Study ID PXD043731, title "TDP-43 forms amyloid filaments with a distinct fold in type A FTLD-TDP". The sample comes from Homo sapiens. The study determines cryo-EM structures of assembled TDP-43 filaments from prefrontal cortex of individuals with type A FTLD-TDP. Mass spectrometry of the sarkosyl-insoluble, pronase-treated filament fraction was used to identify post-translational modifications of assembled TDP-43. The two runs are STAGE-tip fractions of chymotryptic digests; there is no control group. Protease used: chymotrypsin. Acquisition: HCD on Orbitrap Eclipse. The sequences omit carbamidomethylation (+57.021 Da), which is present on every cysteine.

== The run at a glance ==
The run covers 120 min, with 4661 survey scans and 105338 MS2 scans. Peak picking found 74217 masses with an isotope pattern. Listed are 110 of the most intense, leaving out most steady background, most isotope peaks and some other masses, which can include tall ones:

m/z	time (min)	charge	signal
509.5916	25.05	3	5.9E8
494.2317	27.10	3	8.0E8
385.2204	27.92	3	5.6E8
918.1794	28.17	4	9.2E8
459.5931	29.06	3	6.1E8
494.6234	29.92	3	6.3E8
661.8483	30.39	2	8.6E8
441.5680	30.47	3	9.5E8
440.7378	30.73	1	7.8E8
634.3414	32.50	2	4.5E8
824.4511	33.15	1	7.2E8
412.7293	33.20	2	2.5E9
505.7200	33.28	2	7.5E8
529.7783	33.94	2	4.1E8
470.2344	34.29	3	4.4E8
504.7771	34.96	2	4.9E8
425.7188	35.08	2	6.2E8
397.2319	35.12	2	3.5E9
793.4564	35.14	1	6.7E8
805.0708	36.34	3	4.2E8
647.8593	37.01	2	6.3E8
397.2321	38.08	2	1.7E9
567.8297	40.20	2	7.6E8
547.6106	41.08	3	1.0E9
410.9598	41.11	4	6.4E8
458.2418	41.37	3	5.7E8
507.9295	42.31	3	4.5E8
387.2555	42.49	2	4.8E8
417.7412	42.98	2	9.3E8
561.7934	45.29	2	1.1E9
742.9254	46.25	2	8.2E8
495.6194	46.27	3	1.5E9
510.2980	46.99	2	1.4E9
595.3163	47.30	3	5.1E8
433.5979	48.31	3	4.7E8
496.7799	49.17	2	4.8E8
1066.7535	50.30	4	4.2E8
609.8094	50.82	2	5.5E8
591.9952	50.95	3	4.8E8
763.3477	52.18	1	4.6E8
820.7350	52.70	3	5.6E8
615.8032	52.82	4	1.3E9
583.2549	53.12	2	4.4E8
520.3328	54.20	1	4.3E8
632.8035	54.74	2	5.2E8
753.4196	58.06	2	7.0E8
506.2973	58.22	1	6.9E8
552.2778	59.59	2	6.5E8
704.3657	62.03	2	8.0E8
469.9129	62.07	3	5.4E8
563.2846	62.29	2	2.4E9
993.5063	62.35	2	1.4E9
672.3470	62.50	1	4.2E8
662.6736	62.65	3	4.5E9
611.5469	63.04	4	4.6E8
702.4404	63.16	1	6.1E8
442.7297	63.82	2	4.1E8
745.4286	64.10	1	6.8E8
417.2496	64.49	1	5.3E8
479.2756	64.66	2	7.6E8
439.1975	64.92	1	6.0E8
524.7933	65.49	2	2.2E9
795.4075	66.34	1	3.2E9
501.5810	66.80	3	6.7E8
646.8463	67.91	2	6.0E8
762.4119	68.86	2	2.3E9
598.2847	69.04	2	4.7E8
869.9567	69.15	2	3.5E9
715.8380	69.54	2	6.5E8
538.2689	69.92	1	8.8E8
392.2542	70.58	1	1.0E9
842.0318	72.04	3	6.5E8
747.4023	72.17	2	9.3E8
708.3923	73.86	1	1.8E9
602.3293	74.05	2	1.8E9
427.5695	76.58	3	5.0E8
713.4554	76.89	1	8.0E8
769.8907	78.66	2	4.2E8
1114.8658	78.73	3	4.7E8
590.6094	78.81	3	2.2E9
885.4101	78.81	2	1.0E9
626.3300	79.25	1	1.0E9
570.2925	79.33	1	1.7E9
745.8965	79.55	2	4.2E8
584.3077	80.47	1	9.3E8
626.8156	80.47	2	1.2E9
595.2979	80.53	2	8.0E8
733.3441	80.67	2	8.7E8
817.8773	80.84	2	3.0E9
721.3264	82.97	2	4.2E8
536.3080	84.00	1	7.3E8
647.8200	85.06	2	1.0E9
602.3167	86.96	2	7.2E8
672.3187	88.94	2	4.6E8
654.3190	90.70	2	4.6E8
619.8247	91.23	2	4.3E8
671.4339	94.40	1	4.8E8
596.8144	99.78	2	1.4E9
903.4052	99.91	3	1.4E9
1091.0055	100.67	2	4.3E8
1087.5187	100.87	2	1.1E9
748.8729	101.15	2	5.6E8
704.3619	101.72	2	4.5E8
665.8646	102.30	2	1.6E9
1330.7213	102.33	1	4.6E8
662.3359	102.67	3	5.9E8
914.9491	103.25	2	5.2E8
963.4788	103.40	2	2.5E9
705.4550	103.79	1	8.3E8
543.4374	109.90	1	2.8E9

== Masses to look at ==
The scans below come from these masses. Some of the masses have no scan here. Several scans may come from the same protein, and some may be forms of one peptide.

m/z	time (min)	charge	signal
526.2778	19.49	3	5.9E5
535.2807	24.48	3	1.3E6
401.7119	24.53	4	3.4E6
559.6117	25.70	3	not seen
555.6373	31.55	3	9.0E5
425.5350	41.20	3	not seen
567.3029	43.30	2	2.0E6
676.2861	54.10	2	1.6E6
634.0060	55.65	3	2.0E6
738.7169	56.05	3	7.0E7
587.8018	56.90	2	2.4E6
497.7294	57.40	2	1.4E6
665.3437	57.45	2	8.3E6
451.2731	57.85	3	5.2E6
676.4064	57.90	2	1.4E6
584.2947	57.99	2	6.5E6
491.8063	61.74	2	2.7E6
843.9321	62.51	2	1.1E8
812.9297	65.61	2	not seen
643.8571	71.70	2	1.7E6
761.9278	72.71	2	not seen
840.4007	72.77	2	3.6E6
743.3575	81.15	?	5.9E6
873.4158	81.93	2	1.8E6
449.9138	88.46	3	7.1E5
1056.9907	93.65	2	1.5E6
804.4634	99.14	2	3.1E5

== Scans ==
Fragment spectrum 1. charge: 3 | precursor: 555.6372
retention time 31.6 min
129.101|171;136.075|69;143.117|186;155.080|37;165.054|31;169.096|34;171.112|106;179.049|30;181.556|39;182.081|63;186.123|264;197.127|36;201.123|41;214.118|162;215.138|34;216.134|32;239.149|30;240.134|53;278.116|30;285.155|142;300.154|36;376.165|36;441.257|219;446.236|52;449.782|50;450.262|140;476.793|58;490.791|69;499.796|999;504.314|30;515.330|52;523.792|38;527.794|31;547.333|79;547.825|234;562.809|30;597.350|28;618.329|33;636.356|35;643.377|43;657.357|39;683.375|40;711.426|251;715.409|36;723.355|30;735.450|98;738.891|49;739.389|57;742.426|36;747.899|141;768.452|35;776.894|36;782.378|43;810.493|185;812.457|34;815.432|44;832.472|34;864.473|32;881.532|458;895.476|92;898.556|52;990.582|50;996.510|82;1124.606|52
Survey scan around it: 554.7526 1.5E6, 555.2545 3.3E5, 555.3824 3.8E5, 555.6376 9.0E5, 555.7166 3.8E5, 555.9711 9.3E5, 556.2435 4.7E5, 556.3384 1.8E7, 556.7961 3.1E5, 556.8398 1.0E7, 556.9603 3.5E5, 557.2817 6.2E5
Call: AVELQKTISRDNKY
Est. probability: 99%
Annotated peaks: imm(Y) = 136.075; a2 = 143.117; b2 = 171.112; y1 = 182.081; b3 = 300.154; y9++ = 562.809; y10-NH3++ = 618.329; y11++ = 683.375; y12-H2O++ = 738.891; y12-NH3++ = 739.389; b13++ = 742.426; y12++ = 747.899; y6 = 782.378; y7 = 895.476; y8 = 996.510; y9 = 1124.606
Likely co-fragmented peptide: NVAVGRAGRVL, charge 2, m/z 556.34; its peaks: b2 = 214.118; b3 = 285.155; y5 = 515.330; b6 = 597.350; y9 = 898.556

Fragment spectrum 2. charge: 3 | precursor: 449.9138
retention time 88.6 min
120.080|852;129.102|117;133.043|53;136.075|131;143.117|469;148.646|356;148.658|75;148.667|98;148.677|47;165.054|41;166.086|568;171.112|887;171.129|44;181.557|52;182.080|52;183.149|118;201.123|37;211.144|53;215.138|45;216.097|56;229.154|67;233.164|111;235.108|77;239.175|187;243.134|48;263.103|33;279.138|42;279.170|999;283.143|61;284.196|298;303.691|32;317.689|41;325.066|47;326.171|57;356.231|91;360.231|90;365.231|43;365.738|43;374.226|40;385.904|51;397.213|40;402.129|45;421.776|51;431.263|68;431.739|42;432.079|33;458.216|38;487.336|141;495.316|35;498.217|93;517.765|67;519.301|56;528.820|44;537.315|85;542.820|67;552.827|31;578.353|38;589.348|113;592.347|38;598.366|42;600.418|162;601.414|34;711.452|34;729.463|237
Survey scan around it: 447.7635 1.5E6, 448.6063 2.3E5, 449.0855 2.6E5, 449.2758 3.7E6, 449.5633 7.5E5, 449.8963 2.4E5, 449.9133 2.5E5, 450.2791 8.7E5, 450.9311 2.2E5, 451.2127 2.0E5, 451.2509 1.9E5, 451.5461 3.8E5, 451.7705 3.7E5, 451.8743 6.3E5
Call: NEDFIEIARKL
Est. probability: 98%
Annotated peaks: imm(F) = 120.080; a2 = 216.097; y6-H2O++ = 356.231; y6++ = 365.231; y7++ = 421.776; y4 = 487.336; y8++ = 495.316; y9++ = 552.827; y5 = 600.418; y6-H2O = 711.452; y6 = 729.463

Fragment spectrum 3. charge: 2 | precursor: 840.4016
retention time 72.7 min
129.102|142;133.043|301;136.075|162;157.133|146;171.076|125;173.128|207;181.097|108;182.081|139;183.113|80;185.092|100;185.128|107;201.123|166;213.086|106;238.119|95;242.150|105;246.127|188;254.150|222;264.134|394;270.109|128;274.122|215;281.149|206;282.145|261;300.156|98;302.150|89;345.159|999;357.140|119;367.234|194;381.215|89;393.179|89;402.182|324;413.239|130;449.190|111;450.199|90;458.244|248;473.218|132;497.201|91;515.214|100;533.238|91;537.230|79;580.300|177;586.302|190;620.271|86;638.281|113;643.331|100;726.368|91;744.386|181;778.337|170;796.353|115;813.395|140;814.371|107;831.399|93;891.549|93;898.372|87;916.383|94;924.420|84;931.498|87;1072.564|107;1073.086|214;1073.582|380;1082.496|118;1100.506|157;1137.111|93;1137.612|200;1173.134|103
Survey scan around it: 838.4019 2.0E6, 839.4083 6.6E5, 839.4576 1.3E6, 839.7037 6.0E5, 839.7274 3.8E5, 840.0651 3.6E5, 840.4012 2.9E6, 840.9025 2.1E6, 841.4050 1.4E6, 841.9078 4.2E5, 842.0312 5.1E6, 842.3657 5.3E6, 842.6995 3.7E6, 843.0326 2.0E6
Call: AICLQGTSGPDPTTVY
Est. probability: 99%
Annotated peaks: imm(C(cam)) = 133.043; imm(Y) = 136.075; a2 = 157.133; y1 = 182.081; b2 = 185.128; int. GPD = 270.109; y2 = 281.149; int. PTT-H2O = 282.145; int. PTT = 300.156; b3 = 345.159; int. SGPD = 357.140; int. CLQ = 402.182; b4 = 458.244; y5 = 580.300; b5 = 586.302; b7-H2O = 726.368; b8-H2O = 813.395; b8-NH3 = 814.371; b8 = 831.399; b11-H2O = 1082.496; b11 = 1100.506

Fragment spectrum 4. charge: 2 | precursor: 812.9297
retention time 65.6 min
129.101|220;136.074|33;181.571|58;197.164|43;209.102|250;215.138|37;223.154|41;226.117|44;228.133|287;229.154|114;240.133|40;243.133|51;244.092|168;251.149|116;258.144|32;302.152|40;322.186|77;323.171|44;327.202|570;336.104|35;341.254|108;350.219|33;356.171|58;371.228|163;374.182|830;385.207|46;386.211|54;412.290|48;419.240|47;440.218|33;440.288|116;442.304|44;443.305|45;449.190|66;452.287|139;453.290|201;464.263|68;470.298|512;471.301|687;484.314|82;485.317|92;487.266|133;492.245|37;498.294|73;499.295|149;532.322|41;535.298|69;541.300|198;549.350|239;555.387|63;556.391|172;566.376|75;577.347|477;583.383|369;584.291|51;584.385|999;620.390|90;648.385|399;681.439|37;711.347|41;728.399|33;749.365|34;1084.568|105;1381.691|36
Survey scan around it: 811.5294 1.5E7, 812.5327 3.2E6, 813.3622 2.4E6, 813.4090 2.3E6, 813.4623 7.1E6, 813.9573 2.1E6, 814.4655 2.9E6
Call: none found

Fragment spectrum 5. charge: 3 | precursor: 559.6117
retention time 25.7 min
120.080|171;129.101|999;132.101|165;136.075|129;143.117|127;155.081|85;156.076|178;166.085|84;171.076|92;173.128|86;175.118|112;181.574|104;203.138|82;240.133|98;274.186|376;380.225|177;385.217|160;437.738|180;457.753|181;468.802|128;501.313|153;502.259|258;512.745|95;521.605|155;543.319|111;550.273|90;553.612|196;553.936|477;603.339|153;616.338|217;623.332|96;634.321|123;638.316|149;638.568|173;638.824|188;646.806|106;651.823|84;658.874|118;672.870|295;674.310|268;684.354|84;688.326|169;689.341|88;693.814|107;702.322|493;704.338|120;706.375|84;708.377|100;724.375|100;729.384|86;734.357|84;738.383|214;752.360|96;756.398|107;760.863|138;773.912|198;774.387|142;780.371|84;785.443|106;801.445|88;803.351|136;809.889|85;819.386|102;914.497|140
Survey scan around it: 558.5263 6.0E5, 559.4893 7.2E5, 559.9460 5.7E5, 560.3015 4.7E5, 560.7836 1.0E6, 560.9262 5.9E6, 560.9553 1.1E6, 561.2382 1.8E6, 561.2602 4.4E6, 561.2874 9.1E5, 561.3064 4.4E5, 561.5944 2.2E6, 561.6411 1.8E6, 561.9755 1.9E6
Call: RIDSSDEDRISEVR
Est. probability: 99%
Annotated peaks: y1 = 175.118; y2 = 274.186; y6++ = 380.225; b3 = 385.217; y7++ = 437.738; y8++ = 502.259; precursor-H2O+++ = 553.612; precursor-NH3+++ = 553.936; y5 = 603.339; y11++ = 646.806; b6 = 674.310; b12-NH3++ = 693.814; b12++ = 702.322; y13++ = 760.863; b7 = 803.351

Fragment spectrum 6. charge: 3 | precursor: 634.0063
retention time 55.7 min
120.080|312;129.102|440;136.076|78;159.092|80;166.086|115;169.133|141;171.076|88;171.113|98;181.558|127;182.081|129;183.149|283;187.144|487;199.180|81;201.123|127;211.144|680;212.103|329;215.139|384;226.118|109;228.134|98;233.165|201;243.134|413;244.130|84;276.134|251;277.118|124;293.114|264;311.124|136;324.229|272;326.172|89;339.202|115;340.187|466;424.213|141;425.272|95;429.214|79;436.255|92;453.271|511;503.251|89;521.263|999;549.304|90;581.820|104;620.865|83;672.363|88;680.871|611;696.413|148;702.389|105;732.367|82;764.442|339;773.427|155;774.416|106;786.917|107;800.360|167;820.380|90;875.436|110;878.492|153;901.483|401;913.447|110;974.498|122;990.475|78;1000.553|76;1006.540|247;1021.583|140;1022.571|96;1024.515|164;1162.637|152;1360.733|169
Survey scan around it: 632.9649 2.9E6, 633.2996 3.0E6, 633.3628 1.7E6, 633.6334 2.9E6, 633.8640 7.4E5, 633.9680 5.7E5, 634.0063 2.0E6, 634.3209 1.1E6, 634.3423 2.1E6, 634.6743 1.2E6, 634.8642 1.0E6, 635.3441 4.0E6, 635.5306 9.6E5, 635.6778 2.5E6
Call: TLNPNPTGVQNPHIERL
Est. probability: 90%
Annotated peaks: a2 = 187.144; b2 = 215.139; y10++ = 581.820; y12-NH3++ = 672.363; y12++ = 680.871; y6 = 764.442; y7 = 878.492; y8 = 1006.540; y10 = 1162.637; y12 = 1360.733

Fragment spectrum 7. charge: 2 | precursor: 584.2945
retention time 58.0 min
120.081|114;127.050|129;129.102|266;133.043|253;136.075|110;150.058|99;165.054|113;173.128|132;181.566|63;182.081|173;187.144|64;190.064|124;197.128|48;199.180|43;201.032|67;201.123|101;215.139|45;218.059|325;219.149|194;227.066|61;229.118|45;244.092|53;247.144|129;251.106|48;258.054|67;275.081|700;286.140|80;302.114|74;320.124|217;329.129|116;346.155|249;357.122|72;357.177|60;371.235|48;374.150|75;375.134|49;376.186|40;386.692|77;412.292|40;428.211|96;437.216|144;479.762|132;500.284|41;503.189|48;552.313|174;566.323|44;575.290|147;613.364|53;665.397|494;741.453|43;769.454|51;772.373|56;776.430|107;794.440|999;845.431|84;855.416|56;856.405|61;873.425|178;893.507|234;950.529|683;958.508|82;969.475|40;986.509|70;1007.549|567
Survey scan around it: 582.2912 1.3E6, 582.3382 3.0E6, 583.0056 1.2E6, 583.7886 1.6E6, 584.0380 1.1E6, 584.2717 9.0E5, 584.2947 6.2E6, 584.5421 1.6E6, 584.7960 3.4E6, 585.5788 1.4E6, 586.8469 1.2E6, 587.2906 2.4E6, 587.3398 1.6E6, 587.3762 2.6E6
Call: CGGVEIRTIY
Est. probability: 99%
Annotated peaks: a1 = 133.043; imm(Y) = 136.075; y1 = 182.081; int. TI-CO = 187.144; a2 = 190.064; int. TI-H2O = 197.128; int. VE-CO = 201.123; int. TI = 215.139; b2 = 218.059; int. VE = 229.118; b3 = 275.081; int. GVE = 286.140; a4 = 346.155; b4 = 374.150; b7++ = 386.692; b8-H2O++ = 428.211; b8++ = 437.216; int. EIRT = 500.284; b5 = 503.189; y4 = 552.313; precursor-H2O++ = 575.290; y5 = 665.397; b7 = 772.373; y6-H2O = 776.430; y6 = 794.440; a8 = 845.431; b8-H2O = 855.416; b8-NH3 = 856.405; b8 = 873.425; y7 = 893.507; y8 = 950.529; a9 = 958.508; b9-NH3 = 969.475; b9 = 986.509; y9 = 1007.549

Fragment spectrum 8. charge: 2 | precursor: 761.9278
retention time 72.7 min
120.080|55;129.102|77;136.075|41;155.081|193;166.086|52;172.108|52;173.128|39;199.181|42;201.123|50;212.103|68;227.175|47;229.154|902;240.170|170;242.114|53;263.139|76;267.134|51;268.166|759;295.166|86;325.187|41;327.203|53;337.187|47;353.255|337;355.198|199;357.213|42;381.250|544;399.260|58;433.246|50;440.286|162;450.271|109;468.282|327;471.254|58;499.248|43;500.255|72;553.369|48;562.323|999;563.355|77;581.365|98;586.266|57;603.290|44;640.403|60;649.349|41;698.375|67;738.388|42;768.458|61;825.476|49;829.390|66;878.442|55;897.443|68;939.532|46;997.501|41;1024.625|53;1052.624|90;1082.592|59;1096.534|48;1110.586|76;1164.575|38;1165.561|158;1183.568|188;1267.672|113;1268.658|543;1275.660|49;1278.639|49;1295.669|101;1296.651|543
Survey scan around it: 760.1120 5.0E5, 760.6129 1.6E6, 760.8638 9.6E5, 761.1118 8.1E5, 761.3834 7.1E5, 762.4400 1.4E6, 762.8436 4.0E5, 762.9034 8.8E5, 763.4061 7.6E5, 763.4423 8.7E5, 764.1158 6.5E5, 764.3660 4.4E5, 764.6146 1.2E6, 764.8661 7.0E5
Call: KEVIAVQGPPDGTVL
Est. probability: 90%
Annotated peaks: b3 = 357.213; b6 = 640.403; y7 = 698.375; b7 = 768.458; b8 = 825.476; b13-NH3 = 1275.660

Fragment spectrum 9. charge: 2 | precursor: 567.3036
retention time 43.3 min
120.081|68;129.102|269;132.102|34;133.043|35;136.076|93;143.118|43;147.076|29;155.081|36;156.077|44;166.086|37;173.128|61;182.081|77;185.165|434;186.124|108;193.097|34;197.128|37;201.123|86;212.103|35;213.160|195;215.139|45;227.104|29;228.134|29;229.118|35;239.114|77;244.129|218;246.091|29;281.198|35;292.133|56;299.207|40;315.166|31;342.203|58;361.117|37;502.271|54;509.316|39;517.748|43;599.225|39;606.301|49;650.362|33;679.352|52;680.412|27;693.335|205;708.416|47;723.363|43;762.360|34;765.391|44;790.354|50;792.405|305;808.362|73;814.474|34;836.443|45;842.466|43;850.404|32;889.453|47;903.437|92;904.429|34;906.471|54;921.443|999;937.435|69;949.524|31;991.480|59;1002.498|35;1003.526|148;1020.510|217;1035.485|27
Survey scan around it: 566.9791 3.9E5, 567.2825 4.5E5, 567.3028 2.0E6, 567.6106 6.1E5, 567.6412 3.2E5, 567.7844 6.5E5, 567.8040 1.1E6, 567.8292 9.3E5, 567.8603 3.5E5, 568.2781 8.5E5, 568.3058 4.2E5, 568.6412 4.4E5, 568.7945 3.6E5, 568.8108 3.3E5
Call: IVEVSRSACL
Est. probability: 99%
Annotated peaks: y1 = 132.102; imm(C(cam)) = 133.043; a2 = 185.165; int. VE-CO = 201.123; b2 = 213.160; int. VE = 229.118; y2 = 292.133; b3 = 342.203; y5 = 606.301; y6 = 693.335; y7 = 792.405; a8 = 814.474; b8 = 842.466; y8-H2O = 903.437; y8-NH3 = 904.429; y8 = 921.443; b9 = 1002.498; y9 = 1020.510

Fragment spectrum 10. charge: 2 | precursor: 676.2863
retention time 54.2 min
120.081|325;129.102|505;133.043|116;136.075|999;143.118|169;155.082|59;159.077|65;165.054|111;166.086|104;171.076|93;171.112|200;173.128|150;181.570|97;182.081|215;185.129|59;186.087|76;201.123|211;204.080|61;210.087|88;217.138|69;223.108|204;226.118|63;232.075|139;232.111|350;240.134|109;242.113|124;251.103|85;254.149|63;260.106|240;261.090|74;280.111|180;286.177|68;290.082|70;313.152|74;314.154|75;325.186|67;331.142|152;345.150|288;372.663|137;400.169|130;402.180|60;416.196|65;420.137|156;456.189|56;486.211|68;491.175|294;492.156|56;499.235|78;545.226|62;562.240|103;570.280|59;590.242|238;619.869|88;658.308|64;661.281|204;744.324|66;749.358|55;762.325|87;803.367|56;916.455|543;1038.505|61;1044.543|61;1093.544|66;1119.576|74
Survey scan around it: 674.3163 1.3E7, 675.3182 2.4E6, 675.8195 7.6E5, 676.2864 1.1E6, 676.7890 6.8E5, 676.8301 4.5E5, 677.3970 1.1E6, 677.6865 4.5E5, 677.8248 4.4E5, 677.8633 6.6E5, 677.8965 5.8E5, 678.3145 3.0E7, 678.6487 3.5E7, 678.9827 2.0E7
Call: CVCAVATGTSYY
Est. probability: 99%
Annotated peaks: a1 = 133.043; imm(Y) = 136.075; y1 = 182.081; a2 = 232.111; b2 = 260.106; int. VCA = 331.142; int. CAVA = 402.180; b3 = 420.137; b4 = 491.175; b5 = 590.242; b6 = 661.281; b7-H2O = 744.324; b7 = 762.325

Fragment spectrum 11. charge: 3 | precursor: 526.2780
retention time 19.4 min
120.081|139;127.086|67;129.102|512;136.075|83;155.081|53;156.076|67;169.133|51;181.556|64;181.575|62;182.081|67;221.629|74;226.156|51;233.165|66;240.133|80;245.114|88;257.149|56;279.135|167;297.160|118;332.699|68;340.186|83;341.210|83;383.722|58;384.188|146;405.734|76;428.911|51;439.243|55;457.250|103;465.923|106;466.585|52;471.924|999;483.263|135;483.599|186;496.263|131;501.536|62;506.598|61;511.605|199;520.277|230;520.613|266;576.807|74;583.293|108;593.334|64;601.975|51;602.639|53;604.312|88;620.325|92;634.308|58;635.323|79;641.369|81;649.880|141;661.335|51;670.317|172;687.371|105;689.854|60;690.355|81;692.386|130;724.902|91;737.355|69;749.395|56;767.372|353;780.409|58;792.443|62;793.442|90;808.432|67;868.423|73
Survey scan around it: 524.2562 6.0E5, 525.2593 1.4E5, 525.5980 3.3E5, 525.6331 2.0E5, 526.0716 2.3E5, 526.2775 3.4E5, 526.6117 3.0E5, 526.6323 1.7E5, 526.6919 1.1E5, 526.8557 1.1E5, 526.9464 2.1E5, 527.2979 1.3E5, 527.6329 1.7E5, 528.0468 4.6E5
Call: ERRAPVTPSSASRY
Est. probability: 99%
Annotated peaks: imm(Y) = 136.075; y1 = 182.081; b3++ = 221.629; b4++ = 257.149; b5-NH3++ = 297.160; y7++ = 384.188; b7++ = 405.734; y13+++ = 483.263; y13+++ M+1 = 483.599; b4-NH3 = 496.263; precursor-H2O+++ = 520.277; precursor-NH3+++ = 520.613; b11++ = 576.807; y5 = 583.293; b12++ = 620.325; y6 = 670.317; b13-NH3++ = 689.854; b13-NH3++ M+1 = 690.355; b6-NH3 = 692.386; y7 = 767.372; b7-H2O = 792.443; b7-NH3 = 793.442; y8 = 868.423

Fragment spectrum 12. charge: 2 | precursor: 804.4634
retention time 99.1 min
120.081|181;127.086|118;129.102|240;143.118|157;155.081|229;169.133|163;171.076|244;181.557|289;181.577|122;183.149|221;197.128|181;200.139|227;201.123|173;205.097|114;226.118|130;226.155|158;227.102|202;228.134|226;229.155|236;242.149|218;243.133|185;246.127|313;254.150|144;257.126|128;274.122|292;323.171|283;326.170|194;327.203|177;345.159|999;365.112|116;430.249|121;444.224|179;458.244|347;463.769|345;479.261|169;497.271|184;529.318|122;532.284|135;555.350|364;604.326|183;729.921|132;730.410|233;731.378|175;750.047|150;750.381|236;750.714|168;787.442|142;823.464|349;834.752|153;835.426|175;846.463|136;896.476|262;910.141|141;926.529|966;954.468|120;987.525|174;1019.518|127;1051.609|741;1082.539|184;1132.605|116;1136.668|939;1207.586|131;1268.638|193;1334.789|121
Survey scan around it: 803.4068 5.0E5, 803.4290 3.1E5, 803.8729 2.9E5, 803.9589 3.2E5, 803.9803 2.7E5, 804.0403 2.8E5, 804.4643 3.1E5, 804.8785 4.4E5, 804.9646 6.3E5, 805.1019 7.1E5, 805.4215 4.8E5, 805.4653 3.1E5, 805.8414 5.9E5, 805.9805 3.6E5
Call: CLALVPANTLPKTPL
Est. probability: 90%
Annotated peaks: y2 = 229.155; a2 = 246.127; b2 = 274.122; int. PKT = 327.203; b3 = 345.159; a4 = 430.249; b4 = 458.244; int. PANTL = 497.271; y5 = 555.350; y10 = 1051.609

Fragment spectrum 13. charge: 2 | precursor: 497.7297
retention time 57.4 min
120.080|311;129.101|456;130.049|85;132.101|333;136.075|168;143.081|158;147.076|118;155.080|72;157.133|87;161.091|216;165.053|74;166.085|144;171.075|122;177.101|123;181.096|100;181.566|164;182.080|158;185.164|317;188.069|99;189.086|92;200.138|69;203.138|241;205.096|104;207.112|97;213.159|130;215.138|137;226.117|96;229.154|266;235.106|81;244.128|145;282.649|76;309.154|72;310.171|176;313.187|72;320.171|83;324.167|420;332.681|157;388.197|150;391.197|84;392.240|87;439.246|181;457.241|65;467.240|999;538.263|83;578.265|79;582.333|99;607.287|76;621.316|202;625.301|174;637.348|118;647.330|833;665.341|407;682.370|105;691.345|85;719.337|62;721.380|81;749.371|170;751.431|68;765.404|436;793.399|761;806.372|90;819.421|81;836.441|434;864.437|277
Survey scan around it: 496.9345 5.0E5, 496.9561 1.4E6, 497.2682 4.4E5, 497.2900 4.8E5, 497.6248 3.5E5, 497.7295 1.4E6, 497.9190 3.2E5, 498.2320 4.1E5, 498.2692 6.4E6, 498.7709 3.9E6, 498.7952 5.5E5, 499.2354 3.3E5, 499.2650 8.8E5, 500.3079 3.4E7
Call: STSFDKFY
Est. probability: 70%
Annotated peaks: imm(F) = 120.080; imm(Y) = 136.075; a2 = 161.091; b2-H2O = 171.075; y1 = 182.080; b2 = 189.086; y3 = 457.241; y5 = 719.337; y6 = 806.372

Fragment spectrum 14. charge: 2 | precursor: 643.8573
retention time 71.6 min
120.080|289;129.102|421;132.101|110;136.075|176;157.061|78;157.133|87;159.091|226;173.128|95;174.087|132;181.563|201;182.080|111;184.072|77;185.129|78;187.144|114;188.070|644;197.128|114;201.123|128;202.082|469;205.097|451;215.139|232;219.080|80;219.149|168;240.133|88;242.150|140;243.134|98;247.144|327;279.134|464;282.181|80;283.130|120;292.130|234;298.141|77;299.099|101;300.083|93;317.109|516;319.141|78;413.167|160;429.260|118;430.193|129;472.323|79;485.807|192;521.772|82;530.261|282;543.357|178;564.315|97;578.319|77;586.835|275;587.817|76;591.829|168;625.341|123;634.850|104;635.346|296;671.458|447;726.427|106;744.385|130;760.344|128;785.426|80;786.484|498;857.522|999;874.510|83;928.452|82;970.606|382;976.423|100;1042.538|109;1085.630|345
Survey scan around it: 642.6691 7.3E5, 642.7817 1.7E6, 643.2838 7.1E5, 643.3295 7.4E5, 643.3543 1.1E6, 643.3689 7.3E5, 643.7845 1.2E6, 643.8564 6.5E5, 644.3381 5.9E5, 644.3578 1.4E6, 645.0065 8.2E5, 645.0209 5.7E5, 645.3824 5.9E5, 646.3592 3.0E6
Call: NSDLADKARALL
Est. probability: 99%
Annotated peaks: y1 = 132.101; int. LA-CO = 157.133; a2 = 174.087; b2-H2O = 184.072; int. LA = 185.129; b2 = 202.082; b3-H2O = 299.099; b3-NH3 = 300.083; b3 = 317.109; b4-NH3 = 413.167; y8++ = 429.260; b4 = 430.193; y4 = 472.323; y9++ = 485.807; b10++ = 521.772; y5 = 543.357; b11++ = 578.319; y11++ = 586.835; precursor-H2O++ = 634.850; precursor-NH3++ = 635.346; y6 = 671.458; y7 = 786.484; y8 = 857.522; y9 = 970.606; b10 = 1042.538; y10 = 1085.630

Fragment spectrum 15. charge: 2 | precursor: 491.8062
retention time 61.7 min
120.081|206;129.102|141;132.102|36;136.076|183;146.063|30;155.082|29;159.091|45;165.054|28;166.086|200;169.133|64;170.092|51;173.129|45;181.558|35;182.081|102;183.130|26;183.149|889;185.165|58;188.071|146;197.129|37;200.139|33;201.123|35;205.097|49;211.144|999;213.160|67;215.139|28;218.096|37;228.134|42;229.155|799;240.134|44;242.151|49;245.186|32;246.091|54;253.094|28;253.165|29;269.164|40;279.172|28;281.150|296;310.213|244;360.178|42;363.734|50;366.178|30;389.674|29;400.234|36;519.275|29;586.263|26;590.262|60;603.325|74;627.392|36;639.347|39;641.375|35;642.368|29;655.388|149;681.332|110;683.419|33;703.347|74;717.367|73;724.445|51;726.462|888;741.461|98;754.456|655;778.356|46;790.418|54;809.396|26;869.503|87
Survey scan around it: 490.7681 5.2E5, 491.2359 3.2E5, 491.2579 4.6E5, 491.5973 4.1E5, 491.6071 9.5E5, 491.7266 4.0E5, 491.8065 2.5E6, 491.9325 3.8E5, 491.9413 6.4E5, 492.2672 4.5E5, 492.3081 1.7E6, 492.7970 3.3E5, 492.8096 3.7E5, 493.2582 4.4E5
Call: IQIRGSVPL
Est. probability: 60%
Annotated peaks: y1 = 132.102; y2-H2O = 211.144; y2 = 229.155; b2 = 242.151; y3-H2O = 310.213; a6 = 627.392; b6 = 655.388; a7 = 726.462; y7 = 741.461; b7 = 754.456

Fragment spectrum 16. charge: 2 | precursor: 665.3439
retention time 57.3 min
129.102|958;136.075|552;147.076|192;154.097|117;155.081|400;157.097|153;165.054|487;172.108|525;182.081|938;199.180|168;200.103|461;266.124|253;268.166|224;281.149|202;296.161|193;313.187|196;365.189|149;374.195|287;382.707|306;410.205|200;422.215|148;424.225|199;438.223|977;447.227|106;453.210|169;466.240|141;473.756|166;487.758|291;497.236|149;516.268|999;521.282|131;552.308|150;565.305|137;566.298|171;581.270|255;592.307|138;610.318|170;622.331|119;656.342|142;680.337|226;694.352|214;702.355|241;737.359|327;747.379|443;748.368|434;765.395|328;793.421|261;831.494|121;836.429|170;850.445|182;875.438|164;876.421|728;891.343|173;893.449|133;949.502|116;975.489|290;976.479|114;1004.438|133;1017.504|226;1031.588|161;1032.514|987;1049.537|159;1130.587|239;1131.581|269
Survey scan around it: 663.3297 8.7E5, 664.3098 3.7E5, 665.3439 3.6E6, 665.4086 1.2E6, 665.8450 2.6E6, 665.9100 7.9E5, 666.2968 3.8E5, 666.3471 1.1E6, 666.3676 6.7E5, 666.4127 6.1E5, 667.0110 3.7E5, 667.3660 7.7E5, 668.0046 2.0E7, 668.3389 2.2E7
Call: QAIDSIHQVGVY
Est. probability: 99%
Annotated peaks: int. VG-CO = 129.102; imm(Y) = 136.075; int. VG = 157.097; a2 = 172.108; y1 = 182.081; b2 = 200.103; int. HQ = 266.124; y2 = 281.149; b3-NH3 = 296.161; b3 = 313.187; b7-H2O++ = 374.195; b4-H2O = 410.205; int. HQVG = 422.215; b8-H2O++ = 438.223; b8++ = 447.227; int. DSIH = 453.210; int. SIHQ = 466.240; b9-H2O++ = 487.758; b5-H2O = 497.236; b10-H2O++ = 516.268; y5 = 565.305; b11-NH3++ = 566.298; y11-H2O++ = 592.307; b6-H2O = 610.318; precursor-H2O++ = 656.342; y6 = 702.355; b7-H2O = 747.379; b7-NH3 = 748.368; b7 = 765.395; b8-H2O = 875.438; b8-NH3 = 876.421; b8 = 893.449; b9-NH3 = 975.489; y9 = 1017.504; b10-NH3 = 1032.514; b10 = 1049.537; y10 = 1130.587; b11-NH3 = 1131.581

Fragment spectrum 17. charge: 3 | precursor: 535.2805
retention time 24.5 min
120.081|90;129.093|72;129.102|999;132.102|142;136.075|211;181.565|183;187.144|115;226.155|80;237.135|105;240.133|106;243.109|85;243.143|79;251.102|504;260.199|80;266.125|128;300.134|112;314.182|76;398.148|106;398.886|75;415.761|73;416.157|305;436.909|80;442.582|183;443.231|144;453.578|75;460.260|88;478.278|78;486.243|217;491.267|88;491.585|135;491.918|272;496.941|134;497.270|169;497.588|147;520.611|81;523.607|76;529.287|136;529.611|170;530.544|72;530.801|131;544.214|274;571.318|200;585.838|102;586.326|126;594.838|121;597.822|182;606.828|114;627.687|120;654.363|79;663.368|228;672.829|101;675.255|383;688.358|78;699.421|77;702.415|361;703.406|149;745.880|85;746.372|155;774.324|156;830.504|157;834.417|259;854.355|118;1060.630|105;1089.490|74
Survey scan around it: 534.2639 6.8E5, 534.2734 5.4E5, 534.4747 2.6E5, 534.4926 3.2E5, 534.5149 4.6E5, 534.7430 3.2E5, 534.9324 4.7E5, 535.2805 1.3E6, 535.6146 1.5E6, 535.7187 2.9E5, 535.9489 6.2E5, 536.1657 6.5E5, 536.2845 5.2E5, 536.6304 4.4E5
Call: DYHQMVKGGKAEKL
Est. probability: 99%
Annotated peaks: y1 = 132.102; imm(Y) = 136.075; int. KGG = 243.143; a2 = 251.102; y2 = 260.199; int. GGKA = 314.182; b3-H2O = 398.148; y8++ = 415.761; b3 = 416.157; y12+++ = 442.582; y13+++ = 496.941; precursor-H2O+++ = 529.287; precursor-NH3+++ = 529.611; b4 = 544.214; y11-H2O++ = 585.838; y11-NH3++ = 586.326; y11++ = 594.838; y12-H2O++ = 654.363; y12++ = 663.368; b12++ = 672.829; b5 = 675.255; y7 = 702.415; b6 = 774.324; y8 = 830.504; y10 = 1060.630

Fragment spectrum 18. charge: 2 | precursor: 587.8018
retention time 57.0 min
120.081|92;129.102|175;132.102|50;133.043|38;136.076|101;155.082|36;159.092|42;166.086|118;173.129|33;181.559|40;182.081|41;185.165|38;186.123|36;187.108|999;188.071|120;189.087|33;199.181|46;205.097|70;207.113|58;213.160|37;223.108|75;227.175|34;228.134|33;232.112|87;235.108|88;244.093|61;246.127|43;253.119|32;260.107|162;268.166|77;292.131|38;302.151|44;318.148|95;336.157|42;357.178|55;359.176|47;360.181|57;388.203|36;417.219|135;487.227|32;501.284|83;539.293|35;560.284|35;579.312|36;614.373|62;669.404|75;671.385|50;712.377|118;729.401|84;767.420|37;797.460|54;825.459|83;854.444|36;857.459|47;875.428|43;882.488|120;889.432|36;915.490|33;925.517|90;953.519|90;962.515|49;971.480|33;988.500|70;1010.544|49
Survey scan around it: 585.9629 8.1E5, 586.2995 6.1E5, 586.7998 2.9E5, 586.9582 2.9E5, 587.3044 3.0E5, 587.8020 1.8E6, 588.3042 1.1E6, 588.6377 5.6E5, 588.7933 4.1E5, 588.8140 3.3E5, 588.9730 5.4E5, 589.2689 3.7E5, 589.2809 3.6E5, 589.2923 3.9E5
Call: VCKILDQMPA
Est. probability: 99%
Annotated peaks: imm(C(cam)) = 133.043; y2 = 187.108; a2 = 232.112; b2 = 260.107; y3 = 318.148; int. LDQ = 357.178; b3 = 388.203; b4 = 501.284; b5 = 614.373; b6-NH3 = 712.377; b6 = 729.401; b7 = 857.459; y8 = 915.490; b8-NH3 = 971.480; b8 = 988.500

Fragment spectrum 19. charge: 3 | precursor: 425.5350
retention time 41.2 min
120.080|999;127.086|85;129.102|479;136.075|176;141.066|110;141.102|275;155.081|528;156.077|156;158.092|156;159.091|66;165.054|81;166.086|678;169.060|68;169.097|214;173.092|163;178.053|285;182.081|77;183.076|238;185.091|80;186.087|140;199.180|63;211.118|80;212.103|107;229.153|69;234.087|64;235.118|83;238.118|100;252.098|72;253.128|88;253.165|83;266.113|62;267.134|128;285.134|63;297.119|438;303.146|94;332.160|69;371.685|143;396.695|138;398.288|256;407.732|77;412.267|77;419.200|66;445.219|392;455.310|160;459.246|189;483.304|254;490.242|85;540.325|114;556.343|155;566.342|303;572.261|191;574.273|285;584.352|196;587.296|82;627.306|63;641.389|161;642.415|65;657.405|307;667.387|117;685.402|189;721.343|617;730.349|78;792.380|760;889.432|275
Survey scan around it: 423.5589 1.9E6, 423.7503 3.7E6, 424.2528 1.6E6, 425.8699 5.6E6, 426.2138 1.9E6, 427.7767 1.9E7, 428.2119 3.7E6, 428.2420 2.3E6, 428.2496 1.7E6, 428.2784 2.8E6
Call: EANAPAFDRHF
Est. probability: 99%
Annotated peaks: imm(F) = 120.080; int. AP-CO = 141.102; int. AN-CO = 158.092; y1 = 166.086; int. AP = 169.097; a2 = 173.092; b2-H2O = 183.076; int. AN = 186.087; y2-H2O = 285.134; b3-H2O = 297.119; y2 = 303.146; y6++ = 396.695; y7++ = 445.219; y3 = 459.246; int. AFDR = 490.242; y4 = 574.273; int. PAFDR = 587.296; y5 = 721.343; y6 = 792.380; y7 = 889.432

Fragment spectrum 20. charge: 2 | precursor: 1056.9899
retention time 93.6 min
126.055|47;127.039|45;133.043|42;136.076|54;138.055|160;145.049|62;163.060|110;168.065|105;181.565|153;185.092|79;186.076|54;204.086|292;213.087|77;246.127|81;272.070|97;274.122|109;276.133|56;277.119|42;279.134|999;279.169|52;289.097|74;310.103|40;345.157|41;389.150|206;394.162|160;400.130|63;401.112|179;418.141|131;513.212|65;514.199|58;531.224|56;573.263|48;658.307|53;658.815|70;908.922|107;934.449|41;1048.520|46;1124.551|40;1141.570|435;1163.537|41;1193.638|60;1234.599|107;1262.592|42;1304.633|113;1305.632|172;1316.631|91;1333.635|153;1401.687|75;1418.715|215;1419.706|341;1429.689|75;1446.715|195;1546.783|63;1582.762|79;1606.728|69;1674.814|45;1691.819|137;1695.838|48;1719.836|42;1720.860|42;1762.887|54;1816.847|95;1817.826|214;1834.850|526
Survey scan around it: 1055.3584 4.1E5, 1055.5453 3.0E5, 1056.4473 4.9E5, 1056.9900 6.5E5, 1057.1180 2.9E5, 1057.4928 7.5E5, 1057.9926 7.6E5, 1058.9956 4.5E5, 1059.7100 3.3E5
Call: QCELYPSREVAICLDPY
Est. probability: 99%
Annotated peaks: imm(C(cam)) = 133.043; imm(Y) = 136.076; int. PS = 185.092; int. DP = 213.087; int. IC-CO = 246.127; b2-NH3 = 272.070; int. IC = 274.122; y2 = 279.134; b2 = 289.097; int. CLD = 389.150; y3 = 394.162; b3-H2O = 400.130; b3-NH3 = 401.112; b3 = 418.141; b4-H2O = 513.212; b4-NH3 = 514.199; b4 = 531.224; b9-H2O++ = 573.263; b11-H2O++ = 658.307; b11-H2O++ M+1 = 658.815; b15-H2O++ = 908.922; b9 = 1163.537; a10 = 1234.599; b10 = 1262.592; y11-H2O = 1304.633; y11-NH3 = 1305.632; b11 = 1333.635; y12-H2O = 1401.687; a12 = 1418.715; y12 = 1419.706; b12-NH3 = 1429.689; b12 = 1446.715; y13 = 1582.762; b13 = 1606.728; y14 = 1695.838; b14 = 1719.836; b15-H2O = 1816.847; b15-NH3 = 1817.826; b15 = 1834.850

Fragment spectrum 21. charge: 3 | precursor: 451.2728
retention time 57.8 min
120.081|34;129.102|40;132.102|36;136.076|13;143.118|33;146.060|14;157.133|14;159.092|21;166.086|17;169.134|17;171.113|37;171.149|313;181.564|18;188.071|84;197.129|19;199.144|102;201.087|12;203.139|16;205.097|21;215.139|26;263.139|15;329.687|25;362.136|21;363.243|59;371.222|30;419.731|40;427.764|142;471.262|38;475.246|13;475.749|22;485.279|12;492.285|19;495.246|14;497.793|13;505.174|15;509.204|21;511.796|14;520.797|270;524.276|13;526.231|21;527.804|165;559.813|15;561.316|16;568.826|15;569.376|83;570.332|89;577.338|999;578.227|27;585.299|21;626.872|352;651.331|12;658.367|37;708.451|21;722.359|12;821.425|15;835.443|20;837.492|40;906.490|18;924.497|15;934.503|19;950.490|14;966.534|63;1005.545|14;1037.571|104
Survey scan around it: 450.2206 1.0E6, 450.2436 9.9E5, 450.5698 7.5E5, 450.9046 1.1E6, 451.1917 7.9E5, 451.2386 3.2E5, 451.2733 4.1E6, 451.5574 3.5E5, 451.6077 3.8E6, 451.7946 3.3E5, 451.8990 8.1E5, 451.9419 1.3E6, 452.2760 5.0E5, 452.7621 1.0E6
Call: VVVAEERPRIAL
Est. probability: 99%
Annotated peaks: y1 = 132.102; int. VA-CO = 143.118; int. VA = 171.113; a2 = 171.149; b2 = 199.144; int. AE = 201.087; y2 = 203.139; y6++ = 363.243; y7++ = 427.764; y8++ = 492.285; y9++ = 527.804; y10-NH3++ = 568.826; y5 = 569.376; y10++ = 577.338; y11++ = 626.872; y6-NH3 = 708.451; y7-NH3 = 837.492; y8-NH3 = 966.534; y9-NH3 = 1037.571

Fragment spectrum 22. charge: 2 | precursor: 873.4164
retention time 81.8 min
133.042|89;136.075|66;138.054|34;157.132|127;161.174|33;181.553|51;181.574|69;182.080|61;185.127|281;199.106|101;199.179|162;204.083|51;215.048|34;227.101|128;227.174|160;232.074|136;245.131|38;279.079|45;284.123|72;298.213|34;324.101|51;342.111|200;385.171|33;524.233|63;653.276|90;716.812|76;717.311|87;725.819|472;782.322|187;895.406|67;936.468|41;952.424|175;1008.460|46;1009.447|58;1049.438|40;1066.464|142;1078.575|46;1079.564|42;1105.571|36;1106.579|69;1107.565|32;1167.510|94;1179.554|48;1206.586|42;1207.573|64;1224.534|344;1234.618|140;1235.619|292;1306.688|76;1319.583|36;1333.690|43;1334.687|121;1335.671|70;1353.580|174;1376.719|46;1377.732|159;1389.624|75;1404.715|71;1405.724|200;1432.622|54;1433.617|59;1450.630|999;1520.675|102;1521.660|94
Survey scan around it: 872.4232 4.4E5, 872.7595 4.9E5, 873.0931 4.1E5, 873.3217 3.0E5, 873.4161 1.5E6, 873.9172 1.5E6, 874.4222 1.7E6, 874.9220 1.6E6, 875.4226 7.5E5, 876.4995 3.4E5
Call: ILMYEERAVEVACY
Est. probability: 90%
Annotated peaks: imm(C(cam)) = 133.042; imm(Y) = 136.075; y1 = 182.080; a2 = 199.179; b2 = 227.174; y2-H2O = 324.101; y2 = 342.111; b9 = 1105.571; b10 = 1234.618; b11 = 1333.690; a12 = 1376.719; b12 = 1404.715

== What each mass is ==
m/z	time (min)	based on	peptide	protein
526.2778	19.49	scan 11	ERRAPVTPSSASRY	DIP2C
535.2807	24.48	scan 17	DYHQMVKGGKAEKL	SYNJ1
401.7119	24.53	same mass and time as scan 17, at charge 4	DYHQMVKGGKAEKL	SYNJ1
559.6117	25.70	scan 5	RIDSSDEDRISEVR	SYNJ1
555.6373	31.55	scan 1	AVELQKTISRDNKY	SYNJ1
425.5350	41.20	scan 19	EANAPAFDRHF	SYNJ1
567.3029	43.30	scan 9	IVEVSRSACL	DIP2C
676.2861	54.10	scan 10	CVCAVATGTSYY	DIP2C
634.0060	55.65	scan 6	TLNPNPTGVQNPHIERL	MAP2K4
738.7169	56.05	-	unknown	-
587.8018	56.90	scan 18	VCKILDQMPA	MAP2K4
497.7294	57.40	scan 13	STSFDKFY (uncertain)	MAP2K4, if the peptide is right
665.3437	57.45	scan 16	QAIDSIHQVGVY	DIP2C (or a close relative)
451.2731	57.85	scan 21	VVVAEERPRIAL	DIP2C
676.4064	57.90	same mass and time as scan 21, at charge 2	VVVAEERPRIAL	DIP2C
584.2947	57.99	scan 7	CGGVEIRTIY	SYNJ1
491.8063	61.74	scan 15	IQIRGSVPL (uncertain)	SYNJ1, if the peptide is right
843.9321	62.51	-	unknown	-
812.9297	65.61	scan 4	unknown	-
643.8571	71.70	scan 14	NSDLADKARALL	SYNJ1
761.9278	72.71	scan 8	KEVIAVQGPPDGTVL	SYNJ1
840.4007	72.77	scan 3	AICLQGTSGPDPTTVY	DIP2C (or a close relative)
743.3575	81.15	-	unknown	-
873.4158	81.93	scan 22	ILMYEERAVEVACY	MAP2K4
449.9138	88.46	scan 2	NEDFIEIARKL	SYNJ1
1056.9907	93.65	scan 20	QCELYPSREVAICLDPY	DIP2C
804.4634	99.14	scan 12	CLALVPANTLPKTPL	DIP2C (or a close relative)

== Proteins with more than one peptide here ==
- Scans 1, 2, 5, 7, 8, 14, 17 and 19: 8 peptides of Synaptojanin-1 (SYNJ1, O43426). These scans cover residues 107-120, 184-193, 276-286, 334-347, 486-497, 612-625, 701-711 and 883-897 of its 1573 residues. Scan 15 may belong here too.
- Scans 3, 9, 10, 11, 12, 16, 20 and 21: 8 peptides of Disco-interacting protein 2 homolog C (DIP2C, Q9Y2E4). These scans cover residues 61-74, 734-745, 864-890, 1075-1084, 1167-1183, 1264-1275 and 1304-1319 of its 1556 residues. 3 of the peptides could also come from a close relative.
- Scans 6, 18 and 22: 3 peptides of Dual specificity mitogen-activated protein kinase kinase 4 (MAP2K4, P45985). These scans cover residues 60-76 and 367-390 of its 399 residues. Scan 13 may belong here too.